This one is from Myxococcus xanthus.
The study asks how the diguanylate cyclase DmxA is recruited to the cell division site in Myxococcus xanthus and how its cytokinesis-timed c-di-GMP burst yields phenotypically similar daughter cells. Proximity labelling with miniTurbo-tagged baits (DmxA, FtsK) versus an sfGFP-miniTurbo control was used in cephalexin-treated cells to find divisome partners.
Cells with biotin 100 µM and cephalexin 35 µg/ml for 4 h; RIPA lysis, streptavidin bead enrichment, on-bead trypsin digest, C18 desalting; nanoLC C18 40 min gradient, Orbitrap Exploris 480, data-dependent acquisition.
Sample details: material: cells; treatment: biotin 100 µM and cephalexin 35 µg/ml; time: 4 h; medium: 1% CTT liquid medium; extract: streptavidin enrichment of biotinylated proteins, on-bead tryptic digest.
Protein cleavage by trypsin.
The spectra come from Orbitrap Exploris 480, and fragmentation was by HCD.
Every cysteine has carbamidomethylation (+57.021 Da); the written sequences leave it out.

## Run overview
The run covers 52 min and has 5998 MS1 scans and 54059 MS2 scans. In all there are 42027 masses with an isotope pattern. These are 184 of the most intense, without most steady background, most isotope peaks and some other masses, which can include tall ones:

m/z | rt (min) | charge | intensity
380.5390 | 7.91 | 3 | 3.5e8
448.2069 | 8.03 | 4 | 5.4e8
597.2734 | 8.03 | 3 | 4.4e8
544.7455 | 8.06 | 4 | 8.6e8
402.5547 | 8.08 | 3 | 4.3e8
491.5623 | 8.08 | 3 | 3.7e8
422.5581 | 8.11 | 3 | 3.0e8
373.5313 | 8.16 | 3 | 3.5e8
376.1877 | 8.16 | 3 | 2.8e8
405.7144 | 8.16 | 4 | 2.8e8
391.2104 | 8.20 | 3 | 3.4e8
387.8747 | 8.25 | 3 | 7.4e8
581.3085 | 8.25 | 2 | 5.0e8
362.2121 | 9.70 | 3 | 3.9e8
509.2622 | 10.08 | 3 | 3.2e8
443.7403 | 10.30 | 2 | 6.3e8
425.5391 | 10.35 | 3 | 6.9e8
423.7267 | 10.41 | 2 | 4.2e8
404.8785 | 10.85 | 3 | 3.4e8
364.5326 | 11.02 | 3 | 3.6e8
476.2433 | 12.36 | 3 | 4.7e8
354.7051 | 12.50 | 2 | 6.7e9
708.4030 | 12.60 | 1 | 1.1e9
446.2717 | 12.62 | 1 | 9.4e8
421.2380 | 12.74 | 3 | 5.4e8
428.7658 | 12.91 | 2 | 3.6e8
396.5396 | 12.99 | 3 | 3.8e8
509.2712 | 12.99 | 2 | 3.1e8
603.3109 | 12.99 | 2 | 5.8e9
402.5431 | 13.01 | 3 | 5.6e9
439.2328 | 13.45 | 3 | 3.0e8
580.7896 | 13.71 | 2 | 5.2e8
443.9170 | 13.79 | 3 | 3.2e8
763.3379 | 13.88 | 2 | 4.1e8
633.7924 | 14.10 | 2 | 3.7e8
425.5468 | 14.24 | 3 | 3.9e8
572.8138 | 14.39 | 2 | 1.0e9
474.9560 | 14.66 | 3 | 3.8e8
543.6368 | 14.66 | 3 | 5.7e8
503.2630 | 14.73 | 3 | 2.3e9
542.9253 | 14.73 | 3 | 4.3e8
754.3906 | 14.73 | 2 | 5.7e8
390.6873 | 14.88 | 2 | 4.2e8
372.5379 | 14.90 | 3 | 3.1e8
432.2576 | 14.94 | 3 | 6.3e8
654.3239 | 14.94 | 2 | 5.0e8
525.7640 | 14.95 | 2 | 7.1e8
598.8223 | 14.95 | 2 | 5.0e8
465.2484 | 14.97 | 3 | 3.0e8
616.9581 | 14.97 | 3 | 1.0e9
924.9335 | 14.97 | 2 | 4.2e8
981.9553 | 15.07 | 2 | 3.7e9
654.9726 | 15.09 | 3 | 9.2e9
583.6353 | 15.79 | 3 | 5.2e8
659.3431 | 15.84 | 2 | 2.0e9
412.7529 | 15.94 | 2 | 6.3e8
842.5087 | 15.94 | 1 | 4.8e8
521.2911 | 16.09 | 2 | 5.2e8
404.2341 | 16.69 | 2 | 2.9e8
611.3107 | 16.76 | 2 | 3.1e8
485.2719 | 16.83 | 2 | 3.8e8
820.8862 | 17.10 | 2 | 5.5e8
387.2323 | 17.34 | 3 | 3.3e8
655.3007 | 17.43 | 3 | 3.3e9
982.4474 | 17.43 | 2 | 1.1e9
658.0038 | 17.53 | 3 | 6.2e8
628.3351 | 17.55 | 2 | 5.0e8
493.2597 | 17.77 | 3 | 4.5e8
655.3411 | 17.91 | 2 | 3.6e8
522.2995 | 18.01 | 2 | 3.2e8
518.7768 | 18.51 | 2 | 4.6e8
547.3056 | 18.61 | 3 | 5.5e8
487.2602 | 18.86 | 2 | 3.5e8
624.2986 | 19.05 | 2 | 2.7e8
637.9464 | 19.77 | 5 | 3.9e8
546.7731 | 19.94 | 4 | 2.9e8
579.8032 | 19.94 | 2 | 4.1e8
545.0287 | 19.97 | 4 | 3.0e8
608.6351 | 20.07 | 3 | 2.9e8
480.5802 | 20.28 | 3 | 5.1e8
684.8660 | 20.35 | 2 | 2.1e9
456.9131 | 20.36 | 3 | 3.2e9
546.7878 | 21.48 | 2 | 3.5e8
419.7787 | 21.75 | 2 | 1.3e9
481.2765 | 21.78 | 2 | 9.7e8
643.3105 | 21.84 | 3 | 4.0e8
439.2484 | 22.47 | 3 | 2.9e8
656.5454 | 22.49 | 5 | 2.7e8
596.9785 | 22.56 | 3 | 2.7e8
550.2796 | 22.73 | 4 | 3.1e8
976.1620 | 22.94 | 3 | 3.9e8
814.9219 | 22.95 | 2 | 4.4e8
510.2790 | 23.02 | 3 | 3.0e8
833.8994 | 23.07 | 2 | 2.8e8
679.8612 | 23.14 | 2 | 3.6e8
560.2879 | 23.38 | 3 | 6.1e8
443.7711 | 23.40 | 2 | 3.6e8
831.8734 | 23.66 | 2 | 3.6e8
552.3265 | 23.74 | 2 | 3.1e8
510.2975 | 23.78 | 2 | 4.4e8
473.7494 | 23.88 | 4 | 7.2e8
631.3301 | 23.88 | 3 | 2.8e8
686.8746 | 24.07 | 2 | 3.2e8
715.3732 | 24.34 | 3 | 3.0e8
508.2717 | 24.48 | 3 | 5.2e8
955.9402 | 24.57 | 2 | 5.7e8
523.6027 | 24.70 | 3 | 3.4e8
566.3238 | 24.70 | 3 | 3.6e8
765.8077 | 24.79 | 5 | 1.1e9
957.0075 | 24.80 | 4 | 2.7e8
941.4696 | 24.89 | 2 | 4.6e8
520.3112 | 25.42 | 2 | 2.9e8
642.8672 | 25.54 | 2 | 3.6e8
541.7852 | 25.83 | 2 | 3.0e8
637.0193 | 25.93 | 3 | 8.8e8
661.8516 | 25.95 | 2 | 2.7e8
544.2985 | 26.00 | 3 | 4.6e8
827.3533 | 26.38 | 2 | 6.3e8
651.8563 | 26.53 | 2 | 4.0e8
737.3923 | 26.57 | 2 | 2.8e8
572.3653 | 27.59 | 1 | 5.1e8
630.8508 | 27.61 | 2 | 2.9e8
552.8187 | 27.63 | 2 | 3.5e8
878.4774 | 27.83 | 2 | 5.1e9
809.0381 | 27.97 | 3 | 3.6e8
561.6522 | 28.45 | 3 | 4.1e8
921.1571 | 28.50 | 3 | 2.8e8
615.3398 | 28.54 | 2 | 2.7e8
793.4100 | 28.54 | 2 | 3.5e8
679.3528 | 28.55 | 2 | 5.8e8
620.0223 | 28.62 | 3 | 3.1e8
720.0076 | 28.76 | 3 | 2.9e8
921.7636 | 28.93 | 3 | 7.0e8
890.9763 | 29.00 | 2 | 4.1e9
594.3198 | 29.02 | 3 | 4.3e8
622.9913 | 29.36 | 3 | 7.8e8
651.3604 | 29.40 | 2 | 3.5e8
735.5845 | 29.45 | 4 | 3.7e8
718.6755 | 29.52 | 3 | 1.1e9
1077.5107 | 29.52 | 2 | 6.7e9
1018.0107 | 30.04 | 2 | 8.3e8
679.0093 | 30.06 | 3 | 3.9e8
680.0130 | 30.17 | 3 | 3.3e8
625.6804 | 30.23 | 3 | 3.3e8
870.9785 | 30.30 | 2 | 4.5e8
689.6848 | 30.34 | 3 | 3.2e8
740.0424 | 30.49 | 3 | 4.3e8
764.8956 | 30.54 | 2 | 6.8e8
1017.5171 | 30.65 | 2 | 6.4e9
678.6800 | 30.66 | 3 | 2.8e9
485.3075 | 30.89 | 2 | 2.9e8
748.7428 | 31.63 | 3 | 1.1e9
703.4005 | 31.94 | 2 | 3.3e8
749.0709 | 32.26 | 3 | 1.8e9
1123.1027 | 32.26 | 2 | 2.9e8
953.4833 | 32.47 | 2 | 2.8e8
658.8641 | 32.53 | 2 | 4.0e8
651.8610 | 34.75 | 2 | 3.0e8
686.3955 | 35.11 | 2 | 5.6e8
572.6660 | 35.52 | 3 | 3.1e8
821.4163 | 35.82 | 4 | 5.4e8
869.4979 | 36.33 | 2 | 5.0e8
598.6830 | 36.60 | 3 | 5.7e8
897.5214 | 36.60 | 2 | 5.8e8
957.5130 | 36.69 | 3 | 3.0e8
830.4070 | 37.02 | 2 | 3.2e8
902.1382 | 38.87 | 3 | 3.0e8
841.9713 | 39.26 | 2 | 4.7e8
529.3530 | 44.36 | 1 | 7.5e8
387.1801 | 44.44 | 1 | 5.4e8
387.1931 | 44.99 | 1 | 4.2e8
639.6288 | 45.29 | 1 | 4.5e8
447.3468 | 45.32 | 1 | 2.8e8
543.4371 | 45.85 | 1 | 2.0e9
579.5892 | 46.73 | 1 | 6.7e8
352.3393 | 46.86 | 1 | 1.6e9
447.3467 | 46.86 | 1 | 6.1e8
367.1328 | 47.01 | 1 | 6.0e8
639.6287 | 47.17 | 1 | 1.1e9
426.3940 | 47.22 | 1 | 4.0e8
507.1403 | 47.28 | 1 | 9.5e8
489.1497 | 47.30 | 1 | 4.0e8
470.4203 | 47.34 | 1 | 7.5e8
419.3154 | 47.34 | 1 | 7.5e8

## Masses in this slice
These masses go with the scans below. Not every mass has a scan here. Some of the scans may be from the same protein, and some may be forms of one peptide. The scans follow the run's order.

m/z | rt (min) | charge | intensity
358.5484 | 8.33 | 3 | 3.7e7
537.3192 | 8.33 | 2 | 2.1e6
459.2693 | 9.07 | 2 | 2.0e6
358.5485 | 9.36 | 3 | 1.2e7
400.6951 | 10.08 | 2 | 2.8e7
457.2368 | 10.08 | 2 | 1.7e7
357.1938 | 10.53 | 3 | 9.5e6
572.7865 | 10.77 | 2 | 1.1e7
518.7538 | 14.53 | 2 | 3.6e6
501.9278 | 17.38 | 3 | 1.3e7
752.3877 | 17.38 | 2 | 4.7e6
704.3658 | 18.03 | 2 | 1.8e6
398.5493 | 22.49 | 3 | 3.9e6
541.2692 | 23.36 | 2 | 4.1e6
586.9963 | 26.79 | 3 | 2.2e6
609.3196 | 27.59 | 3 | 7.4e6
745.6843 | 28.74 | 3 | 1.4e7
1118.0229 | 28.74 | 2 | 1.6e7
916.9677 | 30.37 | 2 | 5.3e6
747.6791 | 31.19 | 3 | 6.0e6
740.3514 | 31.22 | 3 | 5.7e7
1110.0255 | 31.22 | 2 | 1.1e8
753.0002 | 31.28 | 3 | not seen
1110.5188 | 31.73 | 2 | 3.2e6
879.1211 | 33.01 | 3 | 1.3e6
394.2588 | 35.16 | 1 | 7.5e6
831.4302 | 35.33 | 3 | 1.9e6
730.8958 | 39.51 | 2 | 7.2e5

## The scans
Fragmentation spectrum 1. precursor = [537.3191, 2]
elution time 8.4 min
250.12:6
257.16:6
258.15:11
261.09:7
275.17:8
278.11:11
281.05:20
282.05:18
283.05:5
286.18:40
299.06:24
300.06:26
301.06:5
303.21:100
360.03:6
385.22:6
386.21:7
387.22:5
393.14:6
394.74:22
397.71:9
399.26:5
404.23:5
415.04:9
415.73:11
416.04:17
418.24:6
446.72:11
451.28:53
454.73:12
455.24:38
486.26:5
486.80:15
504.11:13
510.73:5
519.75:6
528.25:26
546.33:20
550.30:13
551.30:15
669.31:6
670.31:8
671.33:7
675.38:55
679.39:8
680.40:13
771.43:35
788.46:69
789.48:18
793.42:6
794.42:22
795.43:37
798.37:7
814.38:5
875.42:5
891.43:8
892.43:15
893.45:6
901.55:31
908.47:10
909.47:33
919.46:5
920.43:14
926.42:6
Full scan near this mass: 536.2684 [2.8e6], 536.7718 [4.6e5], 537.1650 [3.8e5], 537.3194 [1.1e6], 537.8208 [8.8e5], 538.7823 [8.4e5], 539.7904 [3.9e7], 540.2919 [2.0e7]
First choice: TAIIEKDKR
How sure: confident
Lower-ranked matches: none
From: Dihydrolipoyl dehydrogenase (lpdA, Q1D4M9)
Marked peaks: y2 (303.21), y3 (418.24), y4 (546.33), y5 (675.38), y6 (788.46), y6^2+ (394.74), y7 (901.55), y7^2+ (451.28), y8^2+ (486.80), b3 (286.18), b4 (399.26), b7 (771.43), EK internal (258.15), IEKD internal (486.26)

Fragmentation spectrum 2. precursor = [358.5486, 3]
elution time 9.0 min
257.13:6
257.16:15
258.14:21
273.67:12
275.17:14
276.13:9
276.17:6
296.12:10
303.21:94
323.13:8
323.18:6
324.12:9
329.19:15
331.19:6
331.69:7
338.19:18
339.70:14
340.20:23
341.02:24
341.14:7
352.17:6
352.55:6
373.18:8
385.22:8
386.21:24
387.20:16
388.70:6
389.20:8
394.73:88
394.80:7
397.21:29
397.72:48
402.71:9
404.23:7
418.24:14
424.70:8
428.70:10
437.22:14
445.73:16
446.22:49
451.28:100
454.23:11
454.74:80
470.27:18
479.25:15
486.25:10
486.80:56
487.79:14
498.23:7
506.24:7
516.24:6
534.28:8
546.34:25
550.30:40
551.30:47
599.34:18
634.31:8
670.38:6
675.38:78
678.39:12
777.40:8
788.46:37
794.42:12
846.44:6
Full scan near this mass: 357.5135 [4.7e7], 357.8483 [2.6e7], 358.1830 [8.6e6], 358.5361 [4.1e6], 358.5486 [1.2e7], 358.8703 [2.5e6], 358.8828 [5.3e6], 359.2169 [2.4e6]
The same neutral mass as scan 1, at another charge. Shared peaks include that scan's y2, y3, y4, y5, y6, y6^2+, y7^2+ and y8^2+.
First choice: TAIIEKDKR
How sure: confident
Lower-ranked matches: none
From: Dihydrolipoyl dehydrogenase (lpdA, Q1D4M9)
Marked peaks: y2 (303.21), y3 (418.24), y4 (546.34), y4^2+ (273.67), y5 (675.38), y5^2+ (338.19), y6 (788.46), y6^2+ (394.73), y7^2+ (451.28), y8^2+ (486.80), y5-H2O^2+ (329.19), parent-H2O^3+ (352.55), IEKD internal (486.25)

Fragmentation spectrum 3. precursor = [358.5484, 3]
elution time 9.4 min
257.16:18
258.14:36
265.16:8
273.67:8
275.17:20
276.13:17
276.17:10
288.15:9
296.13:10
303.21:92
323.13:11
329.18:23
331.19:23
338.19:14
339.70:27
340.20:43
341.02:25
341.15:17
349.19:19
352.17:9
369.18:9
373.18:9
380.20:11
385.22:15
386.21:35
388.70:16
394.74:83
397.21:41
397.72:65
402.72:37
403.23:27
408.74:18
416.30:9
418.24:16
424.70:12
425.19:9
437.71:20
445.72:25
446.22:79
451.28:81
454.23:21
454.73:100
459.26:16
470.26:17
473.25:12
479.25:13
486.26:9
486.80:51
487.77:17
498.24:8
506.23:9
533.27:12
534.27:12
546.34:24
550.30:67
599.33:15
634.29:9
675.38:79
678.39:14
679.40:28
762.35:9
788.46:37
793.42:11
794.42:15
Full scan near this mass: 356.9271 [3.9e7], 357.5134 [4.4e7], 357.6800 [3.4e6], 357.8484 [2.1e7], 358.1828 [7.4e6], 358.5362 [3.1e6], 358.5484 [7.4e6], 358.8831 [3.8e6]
The same neutral mass as scan 1, at another charge. The peaks in common include scan 1's y2, y3, y5, y6, y6^2+, y7^2+ and y8^2+.
First choice: TAIIEKDKR
How sure: confident
Lower-ranked matches: none
From: Dihydrolipoyl dehydrogenase (lpdA, Q1D4M9)
Marked peaks: y2 (303.21), y3 (418.24), y4^2+ (273.67), y5 (675.38), y5^2+ (338.19), y6 (788.46), y6^2+ (394.74), y7^2+ (451.28), y8^2+ (486.80), y4-NH3^2+ (265.16), y5-H2O^2+ (329.18)

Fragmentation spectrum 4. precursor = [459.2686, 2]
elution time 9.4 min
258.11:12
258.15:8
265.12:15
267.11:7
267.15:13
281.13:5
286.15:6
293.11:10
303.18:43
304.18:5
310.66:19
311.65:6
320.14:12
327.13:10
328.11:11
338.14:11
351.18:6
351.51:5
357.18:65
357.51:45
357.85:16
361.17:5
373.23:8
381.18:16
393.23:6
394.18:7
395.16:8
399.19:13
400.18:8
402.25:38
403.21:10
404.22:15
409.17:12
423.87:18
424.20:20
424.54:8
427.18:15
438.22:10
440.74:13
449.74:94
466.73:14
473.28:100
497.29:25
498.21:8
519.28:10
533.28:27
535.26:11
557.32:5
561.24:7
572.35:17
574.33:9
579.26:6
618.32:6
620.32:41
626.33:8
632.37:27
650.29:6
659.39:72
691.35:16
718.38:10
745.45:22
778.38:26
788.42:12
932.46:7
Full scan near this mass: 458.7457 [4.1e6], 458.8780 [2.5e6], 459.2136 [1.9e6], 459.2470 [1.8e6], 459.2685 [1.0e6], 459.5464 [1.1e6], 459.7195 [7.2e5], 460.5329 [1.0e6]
Against scan 3, the neutral mass is about 156.10 Da lighter. Moved by the same mass, divided by the ion's charge: scan 3's y5 to 519.28 (y4 here), y6 to 632.37 (y5 here), y7^2+ to 373.23 (y6^2+ here).
First choice: TAIIEKDK
How sure: probable
Lower-ranked matches: none
From: Dihydrolipoyl dehydrogenase (lpdA, Q1D4M9)
Marked peaks: y4 (519.28), y5 (632.37), y6 (745.45), y6^2+ (373.23)
Probably co-isolated: QESVAVAGR (2+), giving b2 (258.11), y3 (303.18), y4 (402.25), y5 (473.28), y6 (572.35), y7 (659.39)

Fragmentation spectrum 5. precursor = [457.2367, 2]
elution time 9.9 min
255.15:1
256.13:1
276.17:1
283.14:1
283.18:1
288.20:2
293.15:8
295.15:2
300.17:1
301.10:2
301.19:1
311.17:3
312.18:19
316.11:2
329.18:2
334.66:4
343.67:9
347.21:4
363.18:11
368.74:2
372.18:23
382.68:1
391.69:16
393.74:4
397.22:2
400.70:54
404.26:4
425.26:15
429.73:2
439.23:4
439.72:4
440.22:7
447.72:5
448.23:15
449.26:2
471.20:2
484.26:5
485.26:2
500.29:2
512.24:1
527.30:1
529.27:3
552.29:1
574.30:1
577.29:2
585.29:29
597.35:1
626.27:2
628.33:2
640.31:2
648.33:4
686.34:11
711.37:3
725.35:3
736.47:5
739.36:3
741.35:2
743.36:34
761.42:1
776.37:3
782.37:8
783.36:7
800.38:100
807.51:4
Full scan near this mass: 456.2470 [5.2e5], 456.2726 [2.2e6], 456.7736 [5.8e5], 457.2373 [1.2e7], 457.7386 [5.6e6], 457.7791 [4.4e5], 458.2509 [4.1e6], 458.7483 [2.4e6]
First choice: LGGTCLHR
How sure: confident
Lower-ranked matches: none
From: Dihydrolipoyl dehydrogenase (lpdA, Q1D4M9)
Marked peaks: y2 (312.18), y3 (425.26), y4 (585.29), y4^2+ (293.15), y5 (686.34), y5^2+ (343.67), y6 (743.36), y6^2+ (372.18), y7 (800.38), y7^2+ (400.70), b4 (329.18), b7 (739.36), y2-NH3 (295.15), y6-H2O (725.35), y6-H2O^2+ (363.18), y7-H2O (782.37), y7-NH3 (783.36), y7-H2O^2+ (391.69), b4-H2O (311.17), b5-H2O (471.20), a4 (301.19), parent-H2O^2+ (448.23)

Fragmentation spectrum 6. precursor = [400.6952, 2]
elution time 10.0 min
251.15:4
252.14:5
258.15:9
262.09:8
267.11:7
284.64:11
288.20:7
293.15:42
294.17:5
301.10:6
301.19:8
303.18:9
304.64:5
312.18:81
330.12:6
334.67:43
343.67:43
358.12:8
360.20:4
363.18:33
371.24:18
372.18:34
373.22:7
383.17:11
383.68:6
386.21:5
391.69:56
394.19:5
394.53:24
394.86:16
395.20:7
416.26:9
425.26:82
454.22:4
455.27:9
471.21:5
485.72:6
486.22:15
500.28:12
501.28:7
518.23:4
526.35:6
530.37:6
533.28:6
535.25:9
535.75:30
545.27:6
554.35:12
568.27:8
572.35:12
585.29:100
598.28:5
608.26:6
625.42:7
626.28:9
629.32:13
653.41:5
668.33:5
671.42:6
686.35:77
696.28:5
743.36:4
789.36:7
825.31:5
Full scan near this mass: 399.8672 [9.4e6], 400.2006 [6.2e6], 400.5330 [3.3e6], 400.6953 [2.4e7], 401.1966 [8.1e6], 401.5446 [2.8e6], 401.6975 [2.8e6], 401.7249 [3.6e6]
Compared with scan 5, the neutral mass is about 113.08 Da lighter. The two peak together, so the shorter may have broken off the longer in the ion source. Recurring here: that scan's y2, y3, y4, y4^2+, y5, y5^2+, y6 and y6^2+. Shifted by that mass: that scan's b7 to 626.28 (b6 here).
First choice: GGTCLHR
How sure: confident
Lower-ranked matches: none
From: Dihydrolipoyl dehydrogenase (lpdA, Q1D4M9)
Marked peaks: y2 (312.18), y3 (425.26), y4 (585.29), y4^2+ (293.15), y5 (686.35), y5^2+ (343.67), y6 (743.36), y6^2+ (372.18), b6 (626.28), y2-H2O (294.17), y4-NH3 (568.27), y4-NH3^2+ (284.64), y5-H2O (668.33), y5-H2O^2+ (334.67), y6-H2O^2+ (363.18), b4-H2O (358.12), b5-H2O (471.21), b6-H2O (608.26), b6-H2O^2+ (304.64), a6 (598.28), parent-H2O^2+ (391.69), LH internal (251.15), TC internal (262.09)

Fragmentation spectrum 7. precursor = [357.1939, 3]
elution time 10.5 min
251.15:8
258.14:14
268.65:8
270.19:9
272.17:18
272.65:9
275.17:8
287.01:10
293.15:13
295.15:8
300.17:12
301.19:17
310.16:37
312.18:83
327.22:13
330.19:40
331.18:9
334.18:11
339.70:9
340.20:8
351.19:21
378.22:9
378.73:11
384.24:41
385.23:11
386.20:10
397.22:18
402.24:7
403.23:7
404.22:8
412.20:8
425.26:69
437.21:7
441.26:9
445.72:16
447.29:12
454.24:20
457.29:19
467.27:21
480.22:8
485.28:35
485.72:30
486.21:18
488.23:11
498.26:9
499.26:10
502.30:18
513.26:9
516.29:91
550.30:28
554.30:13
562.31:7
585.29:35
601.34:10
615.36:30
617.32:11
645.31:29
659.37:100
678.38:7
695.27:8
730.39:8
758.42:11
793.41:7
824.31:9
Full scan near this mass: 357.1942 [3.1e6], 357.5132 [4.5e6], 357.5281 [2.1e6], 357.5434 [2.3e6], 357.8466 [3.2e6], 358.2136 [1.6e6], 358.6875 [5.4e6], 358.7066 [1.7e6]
Against scan 5, the neutral mass is about 156.10 Da heavier. The peaks in common include scan 5's y2, y3, y4 and y4^2+. Moved by the same mass: that scan's b4 to 485.28 (b5 here).
First choice: RLGGTCLHR
How sure: confident
Lower-ranked matches: none
From: Dihydrolipoyl dehydrogenase (lpdA, Q1D4M9)
Marked peaks: y2 (312.18), y3 (425.26), y4 (585.29), y4^2+ (293.15), b2 (270.19), b3 (327.22), b4 (384.24), b5 (485.28), b6 (645.31), y2-NH3 (295.15), b5-H2O (467.27), a6 (617.32), parent-H2O^3+ (351.19)

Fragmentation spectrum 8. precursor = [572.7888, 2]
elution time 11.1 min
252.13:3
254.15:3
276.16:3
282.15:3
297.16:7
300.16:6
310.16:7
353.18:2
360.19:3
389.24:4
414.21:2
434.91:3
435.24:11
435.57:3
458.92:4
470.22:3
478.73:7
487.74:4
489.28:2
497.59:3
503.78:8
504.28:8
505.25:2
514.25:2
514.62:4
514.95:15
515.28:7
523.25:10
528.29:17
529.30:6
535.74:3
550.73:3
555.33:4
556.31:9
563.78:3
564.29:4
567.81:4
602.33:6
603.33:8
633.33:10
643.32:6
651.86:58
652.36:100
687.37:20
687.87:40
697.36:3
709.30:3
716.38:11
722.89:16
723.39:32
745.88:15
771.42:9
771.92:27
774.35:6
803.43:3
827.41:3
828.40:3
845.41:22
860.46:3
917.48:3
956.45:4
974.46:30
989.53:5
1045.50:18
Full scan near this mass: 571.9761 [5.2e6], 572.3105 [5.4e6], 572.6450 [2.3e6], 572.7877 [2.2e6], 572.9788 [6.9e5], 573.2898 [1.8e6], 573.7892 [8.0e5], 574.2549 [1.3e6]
First choice: GLEERENAAR
How sure: probable
Lower-ranked matches: none
From: Radical SAM protein (HNV28_36575, A0A7Y4IRQ3)
Marked peaks: y6 (716.38), y7 (845.41), y8 (974.46), y8^2+ (487.74), b3 (300.16), b7 (828.40), y4-NH3 (414.21), y7-H2O (827.41), y8-H2O (956.45), y8-H2O^2+ (478.73), b3-H2O (282.15), parent-H2O^2+ (563.78), parent-H2O^2+ isotope (564.29)

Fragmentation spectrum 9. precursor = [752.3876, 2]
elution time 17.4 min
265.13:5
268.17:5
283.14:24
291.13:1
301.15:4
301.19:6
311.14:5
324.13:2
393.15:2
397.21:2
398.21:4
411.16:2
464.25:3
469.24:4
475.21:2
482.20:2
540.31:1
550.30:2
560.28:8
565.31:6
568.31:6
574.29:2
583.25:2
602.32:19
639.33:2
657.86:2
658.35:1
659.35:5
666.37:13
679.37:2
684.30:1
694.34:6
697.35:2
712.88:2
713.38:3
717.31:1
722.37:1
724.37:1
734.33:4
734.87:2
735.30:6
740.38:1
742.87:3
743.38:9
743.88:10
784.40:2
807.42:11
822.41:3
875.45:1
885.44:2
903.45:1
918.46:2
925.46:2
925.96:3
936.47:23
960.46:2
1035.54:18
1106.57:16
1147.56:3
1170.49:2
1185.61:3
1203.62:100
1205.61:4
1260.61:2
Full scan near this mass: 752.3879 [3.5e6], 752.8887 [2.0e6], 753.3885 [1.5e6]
First choice: GDKPAVELETYGPK
How sure: confident
Lower-ranked matches: none
From: Peptidyl-prolyl cis-trans isomerase (MXAN_7110, Q1CWK0)
Marked peaks: y3 (301.19), y4 (464.25), y5 (565.31), y6 (694.34), y7 (807.42), y8 (936.47), y9 (1035.54), y10 (1106.57), y11 (1203.62), y11^2+ (602.32), y12^2+ (666.37), b3 (301.15), b4 (398.21), b5 (469.24), b6 (568.31), b7 (697.35), b12 (1260.61), y8-H2O (918.46), y11-H2O (1185.61), y12-NH3^2+ (657.86), b3-H2O (283.14), b6-H2O (550.30), b8-NH3^2+ (397.21), a6 (540.31), parent-H2O^2+ (743.38), parent-NH3^2+ (743.88), PAV internal (268.17)

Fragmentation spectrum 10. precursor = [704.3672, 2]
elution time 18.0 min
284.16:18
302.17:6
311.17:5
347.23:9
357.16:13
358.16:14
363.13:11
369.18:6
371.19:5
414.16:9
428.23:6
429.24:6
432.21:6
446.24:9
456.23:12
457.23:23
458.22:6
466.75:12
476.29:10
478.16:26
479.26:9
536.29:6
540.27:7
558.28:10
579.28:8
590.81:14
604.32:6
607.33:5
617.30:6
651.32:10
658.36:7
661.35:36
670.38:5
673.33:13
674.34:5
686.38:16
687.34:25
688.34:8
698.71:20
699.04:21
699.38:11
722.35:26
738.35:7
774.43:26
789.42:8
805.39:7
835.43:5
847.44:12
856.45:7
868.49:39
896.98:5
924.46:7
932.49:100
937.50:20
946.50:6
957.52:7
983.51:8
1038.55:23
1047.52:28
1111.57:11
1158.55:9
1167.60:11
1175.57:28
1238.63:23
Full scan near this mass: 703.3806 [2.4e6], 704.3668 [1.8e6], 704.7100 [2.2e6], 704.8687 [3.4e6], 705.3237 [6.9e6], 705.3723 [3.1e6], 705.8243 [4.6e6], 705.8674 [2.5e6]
First choice: LLDAASVGYGAQSR
How sure: possible
Lower-ranked matches: none
From: Sec-independent protein translocase protein TatC (tatC, A0AAE6G4U1), if the peptide is right
Marked peaks: y7 (738.35), y9 (924.46), b7 (670.38)
Probably co-isolated: SM(ox)QDPIADM(ox)LTR (2+), giving b3 (363.13), b4 (478.16), y5 (651.32), y6 (722.35), y7 (835.43), y8 (932.49), y9 (1047.52), y10 (1175.57)

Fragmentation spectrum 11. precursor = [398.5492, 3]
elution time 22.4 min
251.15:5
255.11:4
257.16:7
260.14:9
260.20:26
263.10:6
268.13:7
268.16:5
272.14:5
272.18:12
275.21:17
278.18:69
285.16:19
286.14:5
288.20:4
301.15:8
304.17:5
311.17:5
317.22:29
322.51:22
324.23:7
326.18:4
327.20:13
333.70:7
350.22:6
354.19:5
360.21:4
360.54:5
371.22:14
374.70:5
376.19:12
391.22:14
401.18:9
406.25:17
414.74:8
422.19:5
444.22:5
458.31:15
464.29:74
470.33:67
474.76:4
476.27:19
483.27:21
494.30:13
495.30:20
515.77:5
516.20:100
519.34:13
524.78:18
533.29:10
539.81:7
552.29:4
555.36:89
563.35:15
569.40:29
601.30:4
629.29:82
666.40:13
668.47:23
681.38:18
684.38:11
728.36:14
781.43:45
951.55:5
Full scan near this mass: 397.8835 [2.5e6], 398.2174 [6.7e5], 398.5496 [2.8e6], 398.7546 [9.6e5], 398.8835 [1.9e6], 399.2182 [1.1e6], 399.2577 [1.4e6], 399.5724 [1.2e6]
First choice: GANGIDFLMKK
How sure: confident
Lower-ranked matches: none
From: Dihydrolipoyl dehydrogenase (lpdA, Q1D4M9)
Marked peaks: y2 (275.21), y3 (406.25), y4 (519.34), y5 (666.40), y5^2+ (333.70), y6 (781.43), y6^2+ (391.22), y8 (951.55), y8^2+ (476.27), y9^2+ (533.29), y9-NH3^2+ (524.78)
Probably co-isolated: GAVVPLLK (2+), giving y2 (260.20), b4 (327.20), y4 (470.33), y5 (569.40), y6 (668.47)

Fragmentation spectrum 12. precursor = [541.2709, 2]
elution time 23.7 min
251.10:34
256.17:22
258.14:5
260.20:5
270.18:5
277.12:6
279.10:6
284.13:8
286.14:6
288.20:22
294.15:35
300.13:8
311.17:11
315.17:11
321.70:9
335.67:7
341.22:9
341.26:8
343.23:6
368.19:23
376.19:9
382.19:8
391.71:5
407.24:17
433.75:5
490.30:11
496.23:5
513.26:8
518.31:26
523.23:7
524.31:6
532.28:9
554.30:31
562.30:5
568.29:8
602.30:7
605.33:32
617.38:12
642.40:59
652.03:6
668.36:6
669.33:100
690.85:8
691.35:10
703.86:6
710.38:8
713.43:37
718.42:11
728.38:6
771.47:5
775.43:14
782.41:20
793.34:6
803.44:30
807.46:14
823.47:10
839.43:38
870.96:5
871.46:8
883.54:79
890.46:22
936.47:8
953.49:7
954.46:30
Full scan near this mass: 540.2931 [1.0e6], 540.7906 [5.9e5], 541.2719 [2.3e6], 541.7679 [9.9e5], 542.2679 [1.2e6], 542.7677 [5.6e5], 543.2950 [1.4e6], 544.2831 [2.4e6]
Against scan 11, the neutral mass is about 112.10 Da lighter. Moved by the same mass: scan 11's y3 to 294.15 (y2 here), y4 to 407.24 (y3 here), y5 to 554.30 (y4 here), y6 to 669.33 (y5 here), y8 to 839.43 (y7 here).
First choice: GANGIDFLM(ox)K
How sure: confident
Lower-ranked matches: none
From: Dihydrolipoyl dehydrogenase (lpdA, Q1D4M9)
Marked peaks: y2 (294.15), y3 (407.24), y4 (554.30), y5 (669.33), y6 (782.41), y6^2+ (391.71), y7 (839.43), b4 (300.13), y2-NH3 (277.12), y3-CH4SO (343.23), y4-CH4SO (490.30), y5-CH4SO (605.33), y6-CH4SO (718.42), y7-CH4SO (775.43), GID internal (286.14), IDF internal (376.19)

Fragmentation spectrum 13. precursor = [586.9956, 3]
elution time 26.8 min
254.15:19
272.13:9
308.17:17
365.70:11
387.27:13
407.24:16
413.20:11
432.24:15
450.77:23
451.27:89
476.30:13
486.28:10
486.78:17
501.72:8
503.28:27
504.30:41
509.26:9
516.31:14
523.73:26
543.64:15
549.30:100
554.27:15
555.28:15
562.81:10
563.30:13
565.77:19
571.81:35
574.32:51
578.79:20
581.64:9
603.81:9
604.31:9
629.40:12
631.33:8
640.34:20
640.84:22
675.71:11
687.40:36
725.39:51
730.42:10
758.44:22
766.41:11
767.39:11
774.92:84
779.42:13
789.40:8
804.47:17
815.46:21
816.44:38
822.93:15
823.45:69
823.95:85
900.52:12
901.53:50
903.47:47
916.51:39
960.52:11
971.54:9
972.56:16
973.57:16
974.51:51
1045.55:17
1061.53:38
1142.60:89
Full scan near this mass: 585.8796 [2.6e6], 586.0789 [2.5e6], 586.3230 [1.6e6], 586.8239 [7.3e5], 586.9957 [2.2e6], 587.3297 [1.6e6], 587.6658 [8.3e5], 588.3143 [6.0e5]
First choice: LPVGLHPETGELELVR
How sure: confident
Lower-ranked matches: none
From: Radical SAM protein (HNV28_36575, A0A7Y4IRQ3)
Marked peaks: y3 (387.27), y4 (516.31), y5 (629.40), y6 (758.44), y7 (815.46), y8 (916.51), y9 (1045.55), y10 (1142.60), y10^2+ (571.81), y11^2+ (640.34), y13^2+ (725.39), y14^2+ (774.92), y15^2+ (823.45), y15^3+ (549.30), y10-H2O^2+ (562.81), y10-NH3^2+ (563.30), y11-H2O^2+ (631.33), y14-NH3^2+ (766.41), PVG internal (254.15), GLH internal (308.17), VGLH internal (407.24), PVGLH internal (504.30), y11^2+ isotope (640.84), y15^2+ isotope (823.95)

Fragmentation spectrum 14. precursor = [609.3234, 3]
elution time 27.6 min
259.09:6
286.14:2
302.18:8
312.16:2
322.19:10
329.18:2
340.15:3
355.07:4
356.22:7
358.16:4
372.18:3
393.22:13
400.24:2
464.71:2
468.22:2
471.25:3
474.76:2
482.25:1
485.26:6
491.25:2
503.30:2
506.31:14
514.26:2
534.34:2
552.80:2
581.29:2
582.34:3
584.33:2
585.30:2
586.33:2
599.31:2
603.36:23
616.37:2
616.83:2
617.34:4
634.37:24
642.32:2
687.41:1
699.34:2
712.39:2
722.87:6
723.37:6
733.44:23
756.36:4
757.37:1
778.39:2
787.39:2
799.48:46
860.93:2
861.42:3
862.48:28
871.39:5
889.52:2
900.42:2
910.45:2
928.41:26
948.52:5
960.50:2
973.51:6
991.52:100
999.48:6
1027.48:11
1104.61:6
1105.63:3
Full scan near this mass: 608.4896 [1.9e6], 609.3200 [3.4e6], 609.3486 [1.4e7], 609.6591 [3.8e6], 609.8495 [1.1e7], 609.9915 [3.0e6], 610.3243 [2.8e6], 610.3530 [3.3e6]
First choice: SLIYTSGIEELNVLM(ox)K
How sure: probable
Lower-ranked matches: none
From: Sec-independent protein translocase protein TatC (tatC, A0AAE6G4U1)
Marked peaks: y4 (506.31), y6 (733.44), y7 (862.48), y8 (991.52), y9 (1104.61), y9^2+ (552.80), y8-H2O (973.51)

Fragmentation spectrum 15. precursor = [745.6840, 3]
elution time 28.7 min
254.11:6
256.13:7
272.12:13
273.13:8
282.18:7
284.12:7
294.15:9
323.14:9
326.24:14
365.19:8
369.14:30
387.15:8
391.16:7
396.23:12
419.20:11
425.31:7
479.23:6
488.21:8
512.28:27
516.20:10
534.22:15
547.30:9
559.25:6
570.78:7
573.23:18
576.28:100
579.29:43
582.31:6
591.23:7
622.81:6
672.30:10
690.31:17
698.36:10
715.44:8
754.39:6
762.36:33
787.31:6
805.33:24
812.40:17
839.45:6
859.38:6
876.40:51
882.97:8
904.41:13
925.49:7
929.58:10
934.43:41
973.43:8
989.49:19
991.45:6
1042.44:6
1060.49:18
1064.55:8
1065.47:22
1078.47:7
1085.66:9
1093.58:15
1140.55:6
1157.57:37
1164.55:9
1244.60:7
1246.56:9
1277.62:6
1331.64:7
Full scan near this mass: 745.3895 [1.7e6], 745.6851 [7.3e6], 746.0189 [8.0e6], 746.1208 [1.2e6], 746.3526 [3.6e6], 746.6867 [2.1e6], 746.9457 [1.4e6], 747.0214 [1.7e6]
First choice: EAADFGVDVSSPAINWPNAM(ox)K
How sure: confident
Lower-ranked matches: none
From: Dihydrolipoyl dehydrogenase (lpdA, Q1D4M9)
Marked peaks: y2 (294.15), y3 (365.19), y4 (479.23), y5 (576.28), y6 (762.36), y7 (876.40), y8 (989.49), y10 (1157.57), y10^2+ (579.29), y11 (1244.60), y11^2+ (622.81), y12 (1331.64), b3 (272.12), b4 (387.15), b5 (534.22), b6 (591.23), b7 (690.31), b8 (805.33), b9 (904.41), b11 (1078.47), b13 (1246.56), y5-CH4SO (512.28), y5-NH3 (559.25), y6-CH4SO (698.36), y7-CH4SO (812.40), y7-NH3 (859.38), y8-CH4SO (925.49), y10-CH4SO (1093.58), y10-NH3 (1140.55), y10-NH3^2+ (570.78), b3-H2O (254.11), b4-H2O (369.14), b5-H2O (516.20), b6-H2O (573.23), b7-H2O (672.30), b10-H2O (973.43), SPA internal (256.13), PAI internal (282.18), PAIN internal (396.23), PAINW internal (582.31)
Probably co-isolated: LVLVMPESMSVER (2+), giving b3 (326.24), b4 (425.31), y8 (934.43), y9 (1065.47), y11 (1277.62)

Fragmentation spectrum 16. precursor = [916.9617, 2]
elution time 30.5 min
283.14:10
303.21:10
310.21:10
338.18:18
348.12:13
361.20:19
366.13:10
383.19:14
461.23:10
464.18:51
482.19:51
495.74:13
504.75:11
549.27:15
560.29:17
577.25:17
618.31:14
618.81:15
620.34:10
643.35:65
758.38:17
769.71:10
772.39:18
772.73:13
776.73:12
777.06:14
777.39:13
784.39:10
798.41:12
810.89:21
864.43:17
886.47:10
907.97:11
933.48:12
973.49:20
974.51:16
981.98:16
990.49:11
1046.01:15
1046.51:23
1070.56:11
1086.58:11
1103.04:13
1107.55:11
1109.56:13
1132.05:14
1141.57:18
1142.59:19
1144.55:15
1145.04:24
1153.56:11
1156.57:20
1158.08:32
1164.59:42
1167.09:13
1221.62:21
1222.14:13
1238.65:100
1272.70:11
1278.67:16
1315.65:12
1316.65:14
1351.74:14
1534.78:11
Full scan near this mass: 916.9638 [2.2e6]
First choice: FGVDVSSPAINWPNAMK
How sure: possible
Lower-ranked matches: none
From: Dihydrolipoyl dehydrogenase (lpdA, Q1D4M9), if the peptide is right
Marked peaks: y5 (560.29), y10 (1141.57), y12 (1315.65), b10 (973.49), y12 isotope (1316.65)

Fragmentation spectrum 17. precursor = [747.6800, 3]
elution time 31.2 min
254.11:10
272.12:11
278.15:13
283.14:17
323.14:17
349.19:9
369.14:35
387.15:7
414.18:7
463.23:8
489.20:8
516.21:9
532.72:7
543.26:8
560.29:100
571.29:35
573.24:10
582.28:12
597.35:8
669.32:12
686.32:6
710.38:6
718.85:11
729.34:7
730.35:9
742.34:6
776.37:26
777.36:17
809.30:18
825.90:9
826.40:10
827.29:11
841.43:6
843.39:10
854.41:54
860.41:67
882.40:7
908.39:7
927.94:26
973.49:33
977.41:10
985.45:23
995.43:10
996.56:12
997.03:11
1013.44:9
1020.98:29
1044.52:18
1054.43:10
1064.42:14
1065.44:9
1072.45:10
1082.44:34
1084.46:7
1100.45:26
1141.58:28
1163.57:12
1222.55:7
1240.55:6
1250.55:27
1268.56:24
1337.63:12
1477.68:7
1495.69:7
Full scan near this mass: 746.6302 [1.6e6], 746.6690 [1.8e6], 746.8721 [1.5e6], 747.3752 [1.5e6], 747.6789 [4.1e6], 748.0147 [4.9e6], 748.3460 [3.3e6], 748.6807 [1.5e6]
First choice: none found

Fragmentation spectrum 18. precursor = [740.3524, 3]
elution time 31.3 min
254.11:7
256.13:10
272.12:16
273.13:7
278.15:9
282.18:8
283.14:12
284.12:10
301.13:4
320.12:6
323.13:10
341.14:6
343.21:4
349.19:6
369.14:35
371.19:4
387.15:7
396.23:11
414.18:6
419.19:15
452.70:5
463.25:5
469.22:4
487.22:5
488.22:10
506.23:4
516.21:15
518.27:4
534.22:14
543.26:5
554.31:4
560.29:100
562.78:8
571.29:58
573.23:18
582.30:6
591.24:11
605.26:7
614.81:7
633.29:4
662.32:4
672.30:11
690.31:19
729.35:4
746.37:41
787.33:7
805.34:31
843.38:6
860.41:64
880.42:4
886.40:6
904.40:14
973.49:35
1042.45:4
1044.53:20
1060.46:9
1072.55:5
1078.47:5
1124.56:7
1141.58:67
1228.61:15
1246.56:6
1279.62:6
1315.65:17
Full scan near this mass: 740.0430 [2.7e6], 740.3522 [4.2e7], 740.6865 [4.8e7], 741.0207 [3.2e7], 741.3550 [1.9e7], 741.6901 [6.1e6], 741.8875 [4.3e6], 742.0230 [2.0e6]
Compared with scan 15, the neutral mass is about 15.99 Da lighter. The peaks in common include that scan's b4, b5, b6, b7, b8, b9, b11 and b13. Shifted by that mass: scan 15's y2 to 278.15, y3 to 349.19, y5 to 560.29, y6 to 746.37, y7 to 860.41.
First choice: EAADFGVDVSSPAINWPNAMK
How sure: confident
Lower-ranked matches: none
From: Dihydrolipoyl dehydrogenase (lpdA, Q1D4M9)
Marked peaks: y2 (278.15), y3 (349.19), y5 (560.29), y6 (746.37), y7 (860.41), y8 (973.49), y9 (1044.53), y10 (1141.58), y10^2+ (571.29), y11 (1228.61), y11^2+ (614.81), y12 (1315.65), b3 (272.12), b4 (387.15), b5 (534.22), b6 (591.24), b7 (690.31), b8 (805.34), b9 (904.40), b11 (1078.47), b13 (1246.56), y5-NH3 (543.26), y6-NH3 (729.35), y7-NH3 (843.38), y10-NH3 (1124.56), y10-NH3^2+ (562.78), b3-H2O (254.11), b4-H2O (369.14), b5-H2O (516.21), b6-H2O (573.23), b7-H2O (672.30), b8-H2O (787.33), b9-H2O (886.40), b11-H2O (1060.46), a5 (506.23), a7 (662.32), SPA internal (256.13), NW-CO internal (273.13), PAI internal (282.18), PNA internal (283.14), NW internal (301.13), DFG internal (320.12), GVDV internal (371.19), PAIN internal (396.23), DFGV internal (419.19), WPNA internal (469.22), PAINW internal (582.30)

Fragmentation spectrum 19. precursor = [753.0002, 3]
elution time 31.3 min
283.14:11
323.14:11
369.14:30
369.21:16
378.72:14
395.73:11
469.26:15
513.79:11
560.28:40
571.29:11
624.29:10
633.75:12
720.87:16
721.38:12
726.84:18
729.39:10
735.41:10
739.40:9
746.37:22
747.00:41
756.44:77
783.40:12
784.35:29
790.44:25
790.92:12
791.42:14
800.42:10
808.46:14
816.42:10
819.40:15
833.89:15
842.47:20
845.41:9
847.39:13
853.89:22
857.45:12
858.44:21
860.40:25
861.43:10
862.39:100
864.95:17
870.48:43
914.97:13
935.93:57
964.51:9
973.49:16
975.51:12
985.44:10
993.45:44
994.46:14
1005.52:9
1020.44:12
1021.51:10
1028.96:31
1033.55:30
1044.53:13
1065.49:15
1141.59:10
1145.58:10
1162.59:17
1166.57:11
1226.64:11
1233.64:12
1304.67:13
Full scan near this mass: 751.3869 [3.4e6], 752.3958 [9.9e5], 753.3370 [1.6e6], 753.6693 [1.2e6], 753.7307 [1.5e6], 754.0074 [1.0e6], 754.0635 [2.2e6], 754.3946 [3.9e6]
Against scan 18, this peptide measures about 37.94 Da heavier. Recurring here: scan 18's y5, y6, y7, y8, y9, y10 and y10^2+.
First choice: EAADFGVDVSSPAINWPNAMK + a calcium ion in place of two protons (+37.947 Da) (site open)
How sure: probable
Lower-ranked matches: none
From: Dihydrolipoyl dehydrogenase (lpdA, Q1D4M9)
Marked peaks: y5 (560.28), y6 (746.37), y7 (860.40), y8 (973.49), y9 (1044.53), y10 (1141.59), y10^2+ (571.29), y14^2+ (784.35), y15^2+ (833.89), y16^2+ (862.39), y17^2+ (935.93), y18^2+ (993.45), y19^2+ (1028.96), y16-NH3^2+ (853.89), y19-NH3^2+ (1020.44), b4-H2O (369.14), parent-H2O^3+ (747.00), PNA internal (283.14), SPAI internal (369.21)

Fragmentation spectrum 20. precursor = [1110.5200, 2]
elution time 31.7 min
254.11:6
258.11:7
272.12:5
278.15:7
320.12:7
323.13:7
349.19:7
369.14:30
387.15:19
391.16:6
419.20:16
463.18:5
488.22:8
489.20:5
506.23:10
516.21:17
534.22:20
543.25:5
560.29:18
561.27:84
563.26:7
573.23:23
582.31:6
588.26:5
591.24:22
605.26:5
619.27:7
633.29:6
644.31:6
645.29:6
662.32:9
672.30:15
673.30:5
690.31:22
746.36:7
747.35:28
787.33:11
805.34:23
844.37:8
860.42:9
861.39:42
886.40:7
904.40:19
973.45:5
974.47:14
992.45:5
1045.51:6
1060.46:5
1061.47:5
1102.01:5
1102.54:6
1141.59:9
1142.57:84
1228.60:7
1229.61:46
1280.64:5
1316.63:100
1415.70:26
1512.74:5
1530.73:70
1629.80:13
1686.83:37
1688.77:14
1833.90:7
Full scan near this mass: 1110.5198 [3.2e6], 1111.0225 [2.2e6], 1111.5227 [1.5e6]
Against scan 18, this peptide measures about 0.99 Da heavier. Recurring here: scan 18's b4, b5, b6, b7, b8, b9, y2 and y3. Moved by the same mass: that scan's y5 to 561.27, y6 to 747.35, y7 to 861.39, y8 to 974.47, y9 to 1045.51.
First choice: EAADFGVDVSSPAINWPN(deam)AMK
How sure: probable
Lower-ranked matches: none
From: Dihydrolipoyl dehydrogenase (lpdA, Q1D4M9)
Marked peaks: y2 (278.15), y3 (349.19), y5 (561.27), y6 (747.35), y7 (861.39), y8 (974.47), y9 (1045.51), y10 (1142.57), y11 (1229.61), y12 (1316.63), y13 (1415.70), y14 (1530.73), y15 (1629.80), y16 (1686.83), y17 (1833.90), b3 (272.12), b4 (387.15), b5 (534.22), b6 (591.24), b7 (690.31), b8 (805.34), b9 (904.40), y7-NH3 (844.37), b3-H2O (254.11), b4-H2O (369.14), b5-H2O (516.21), b6-H2O (573.23), b7-H2O (672.30), b8-H2O (787.33), b9-H2O (886.40), b11-H2O (1060.46), a5 (506.23), a7 (662.32), parent-NH3^2+ (1102.01), AAD internal (258.11), DFG internal (320.12), ADFG internal (391.16), DFGV internal (419.20), PAINW internal (582.31), b11-H2O isotope (1061.47)

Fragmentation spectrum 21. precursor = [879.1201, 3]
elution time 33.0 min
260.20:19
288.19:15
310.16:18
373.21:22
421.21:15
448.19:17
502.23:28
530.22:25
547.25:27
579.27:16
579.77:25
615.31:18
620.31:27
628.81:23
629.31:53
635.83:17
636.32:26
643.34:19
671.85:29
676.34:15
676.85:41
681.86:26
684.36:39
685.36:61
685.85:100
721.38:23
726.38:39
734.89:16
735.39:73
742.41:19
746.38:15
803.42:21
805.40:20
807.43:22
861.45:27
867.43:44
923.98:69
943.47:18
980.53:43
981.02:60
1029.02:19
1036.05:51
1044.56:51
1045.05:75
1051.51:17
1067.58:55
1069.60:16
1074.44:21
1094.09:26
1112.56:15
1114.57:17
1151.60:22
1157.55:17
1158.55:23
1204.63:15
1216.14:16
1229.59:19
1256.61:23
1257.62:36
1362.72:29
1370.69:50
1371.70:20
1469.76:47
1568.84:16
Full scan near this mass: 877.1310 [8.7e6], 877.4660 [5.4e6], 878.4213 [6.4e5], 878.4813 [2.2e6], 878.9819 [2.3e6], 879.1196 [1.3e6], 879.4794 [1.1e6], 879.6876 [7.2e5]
First choice: GFENVQLLEIEGTHPYVYGEVLK picked at isotope +1
How sure: probable
Lower-ranked matches: none
From: M20/M25/M40 family metallo-hydrolase (HNV28_25335, A0A7Y4ILT6)
Marked peaks: y2 (260.20), y9 (1067.58), y10 (1204.63), y12 (1362.72), y12^2+ (681.86), y13^2+ (746.38), y15^2+ (867.43), y16^2+ (923.98), y17^2+ (980.53), y18^2+ (1044.56), y19^2+ (1094.09), b4 (448.19), b5 (547.25), y18-NH3^2+ (1036.05), b5-NH3 (530.22), y17^2+ isotope (981.02)

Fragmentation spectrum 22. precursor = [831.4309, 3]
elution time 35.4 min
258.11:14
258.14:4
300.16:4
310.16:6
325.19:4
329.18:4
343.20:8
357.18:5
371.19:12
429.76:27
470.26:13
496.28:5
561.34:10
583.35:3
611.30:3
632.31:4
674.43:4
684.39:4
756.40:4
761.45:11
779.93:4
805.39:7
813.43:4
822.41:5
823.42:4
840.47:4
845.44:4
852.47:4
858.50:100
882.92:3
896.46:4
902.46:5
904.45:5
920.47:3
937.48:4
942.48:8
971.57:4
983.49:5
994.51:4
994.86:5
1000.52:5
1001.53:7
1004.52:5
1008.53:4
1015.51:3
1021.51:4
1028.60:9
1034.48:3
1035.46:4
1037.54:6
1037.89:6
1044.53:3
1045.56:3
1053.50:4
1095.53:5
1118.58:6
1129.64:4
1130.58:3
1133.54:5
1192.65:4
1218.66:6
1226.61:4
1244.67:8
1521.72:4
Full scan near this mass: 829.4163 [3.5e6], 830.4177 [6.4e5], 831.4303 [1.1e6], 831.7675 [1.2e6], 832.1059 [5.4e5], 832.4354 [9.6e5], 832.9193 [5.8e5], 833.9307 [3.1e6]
First choice: ADAIVLTDTSNFDTGLPSITTALR
How sure: confident
Lower-ranked matches: none
From: M20/M25/M40 family metallo-hydrolase (HNV28_25335, A0A7Y4ILT6)
Marked peaks: y5 (561.34), y6 (674.43), y7 (761.45), y8 (858.50), y8^2+ (429.76), y9 (971.57), y10 (1028.60), y11 (1129.64), y12 (1244.67), b3 (258.11), b4 (371.19), b5 (470.26), b6 (583.35), b7 (684.39), b15 (1521.72), a4 (343.20)

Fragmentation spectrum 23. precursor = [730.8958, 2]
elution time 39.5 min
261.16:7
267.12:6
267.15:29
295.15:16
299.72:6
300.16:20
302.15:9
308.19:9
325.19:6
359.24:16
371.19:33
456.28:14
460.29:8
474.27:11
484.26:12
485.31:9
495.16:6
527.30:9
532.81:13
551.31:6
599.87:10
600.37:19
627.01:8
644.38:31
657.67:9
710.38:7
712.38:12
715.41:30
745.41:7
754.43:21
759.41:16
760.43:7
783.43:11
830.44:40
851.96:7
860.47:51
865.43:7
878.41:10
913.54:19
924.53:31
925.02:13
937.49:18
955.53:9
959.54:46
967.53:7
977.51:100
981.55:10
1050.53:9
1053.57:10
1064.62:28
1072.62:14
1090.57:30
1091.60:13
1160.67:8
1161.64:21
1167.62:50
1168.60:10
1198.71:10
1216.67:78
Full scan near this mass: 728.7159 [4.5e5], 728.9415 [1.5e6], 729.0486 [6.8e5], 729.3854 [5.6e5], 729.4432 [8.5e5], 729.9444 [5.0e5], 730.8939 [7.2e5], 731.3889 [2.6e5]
First choice: GLEALFDAGLDAIR
How sure: probable
Lower-ranked matches: none
From: Radical SAM protein (HNV28_36575, A0A7Y4IRQ3)
Marked peaks: y3 (359.24), y4 (474.27), y6 (644.38), y7 (715.41), y8 (830.44), y9 (977.51), y10 (1090.57), y11 (1161.64), b3 (300.16), b4 (371.19)
Probably co-isolated: MIGSLVTDALELAK (2+), giving b3 (302.15), y8 (860.47), y9 (959.54), y12 (1216.67)

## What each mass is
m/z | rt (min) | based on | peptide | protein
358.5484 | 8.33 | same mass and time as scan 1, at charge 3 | TAIIEKDKR | lpdA
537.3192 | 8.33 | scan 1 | TAIIEKDKR | lpdA
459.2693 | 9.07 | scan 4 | TAIIEKDK | lpdA
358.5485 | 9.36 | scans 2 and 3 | TAIIEKDKR | lpdA
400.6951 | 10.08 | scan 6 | GGTCLHR | lpdA
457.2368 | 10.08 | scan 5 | LGGTCLHR | lpdA
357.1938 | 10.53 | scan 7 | RLGGTCLHR | lpdA
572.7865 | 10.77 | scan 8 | GLEERENAAR | Radical SAM protein (A0A7Y4IRQ3)
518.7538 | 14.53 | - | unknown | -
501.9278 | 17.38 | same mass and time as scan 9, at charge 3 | GDKPAVELETYGPK | Peptidyl-prolyl cis-trans isomerase (Q1CWK0)
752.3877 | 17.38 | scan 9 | GDKPAVELETYGPK | Peptidyl-prolyl cis-trans isomerase (Q1CWK0)
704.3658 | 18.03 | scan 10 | LLDAASVGYGAQSR (uncertain) | tatC, if the peptide is right
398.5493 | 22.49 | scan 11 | GANGIDFLMKK | lpdA
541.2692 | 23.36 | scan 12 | GANGIDFLM(ox)K | lpdA
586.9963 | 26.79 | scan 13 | LPVGLHPETGELELVR | Radical SAM protein (A0A7Y4IRQ3)
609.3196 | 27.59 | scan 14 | SLIYTSGIEELNVLM(ox)K | tatC
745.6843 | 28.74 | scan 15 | EAADFGVDVSSPAINWPNAM(ox)K | lpdA
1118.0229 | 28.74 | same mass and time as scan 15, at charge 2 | EAADFGVDVSSPAINWPNAM(ox)K | lpdA
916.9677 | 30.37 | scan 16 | FGVDVSSPAINWPNAMK (uncertain) | lpdA, if the peptide is right
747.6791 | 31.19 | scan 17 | unknown | -
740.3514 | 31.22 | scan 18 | EAADFGVDVSSPAINWPNAMK | lpdA
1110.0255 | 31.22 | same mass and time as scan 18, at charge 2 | EAADFGVDVSSPAINWPNAMK | lpdA
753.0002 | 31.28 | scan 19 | EAADFGVDVSSPAINWPNAMK with a calcium ion in place of two protons (+37.947 Da); the site is not settled | lpdA
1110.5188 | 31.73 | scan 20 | EAADFGVDVSSPAINWPN(deam)AMK | lpdA
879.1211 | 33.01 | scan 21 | GFENVQLLEIEGTHPYVYGEVLK picked at isotope +1 | M20/M25/M40 family metallo-hydrolase (A0A7Y4ILT6)
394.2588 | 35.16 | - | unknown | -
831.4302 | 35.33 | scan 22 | ADAIVLTDTSNFDTGLPSITTALR | M20/M25/M40 family metallo-hydrolase (A0A7Y4ILT6)
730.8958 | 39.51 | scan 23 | GLEALFDAGLDAIR | Radical SAM protein (A0A7Y4IRQ3)

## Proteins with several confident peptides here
- Scans 1, 2, 3, 4, 5, 6, 7, 11, 12, 15, 18, 19 and 20: 8 peptides of Dihydrolipoyl dehydrogenase (lpdA, Q1D4M9). These scans cover residues 30-46, 66-86 and 95-105 of its 465 residues. Scan 16 may belong here too.
- Scans 8, 13 and 23: 3 peptides of Radical SAM protein (HNV28_36575, A0A7Y4IRQ3). These scans cover residues 55-70, 289-302 and 423-432 of its 434 residues.
- Scans 21 and 22: 2 peptides of M20/M25/M40 family metallo-hydrolase (HNV28_25335, A0A7Y4ILT6). These scans cover residues 57-79 and 178-201 of its 468 residues.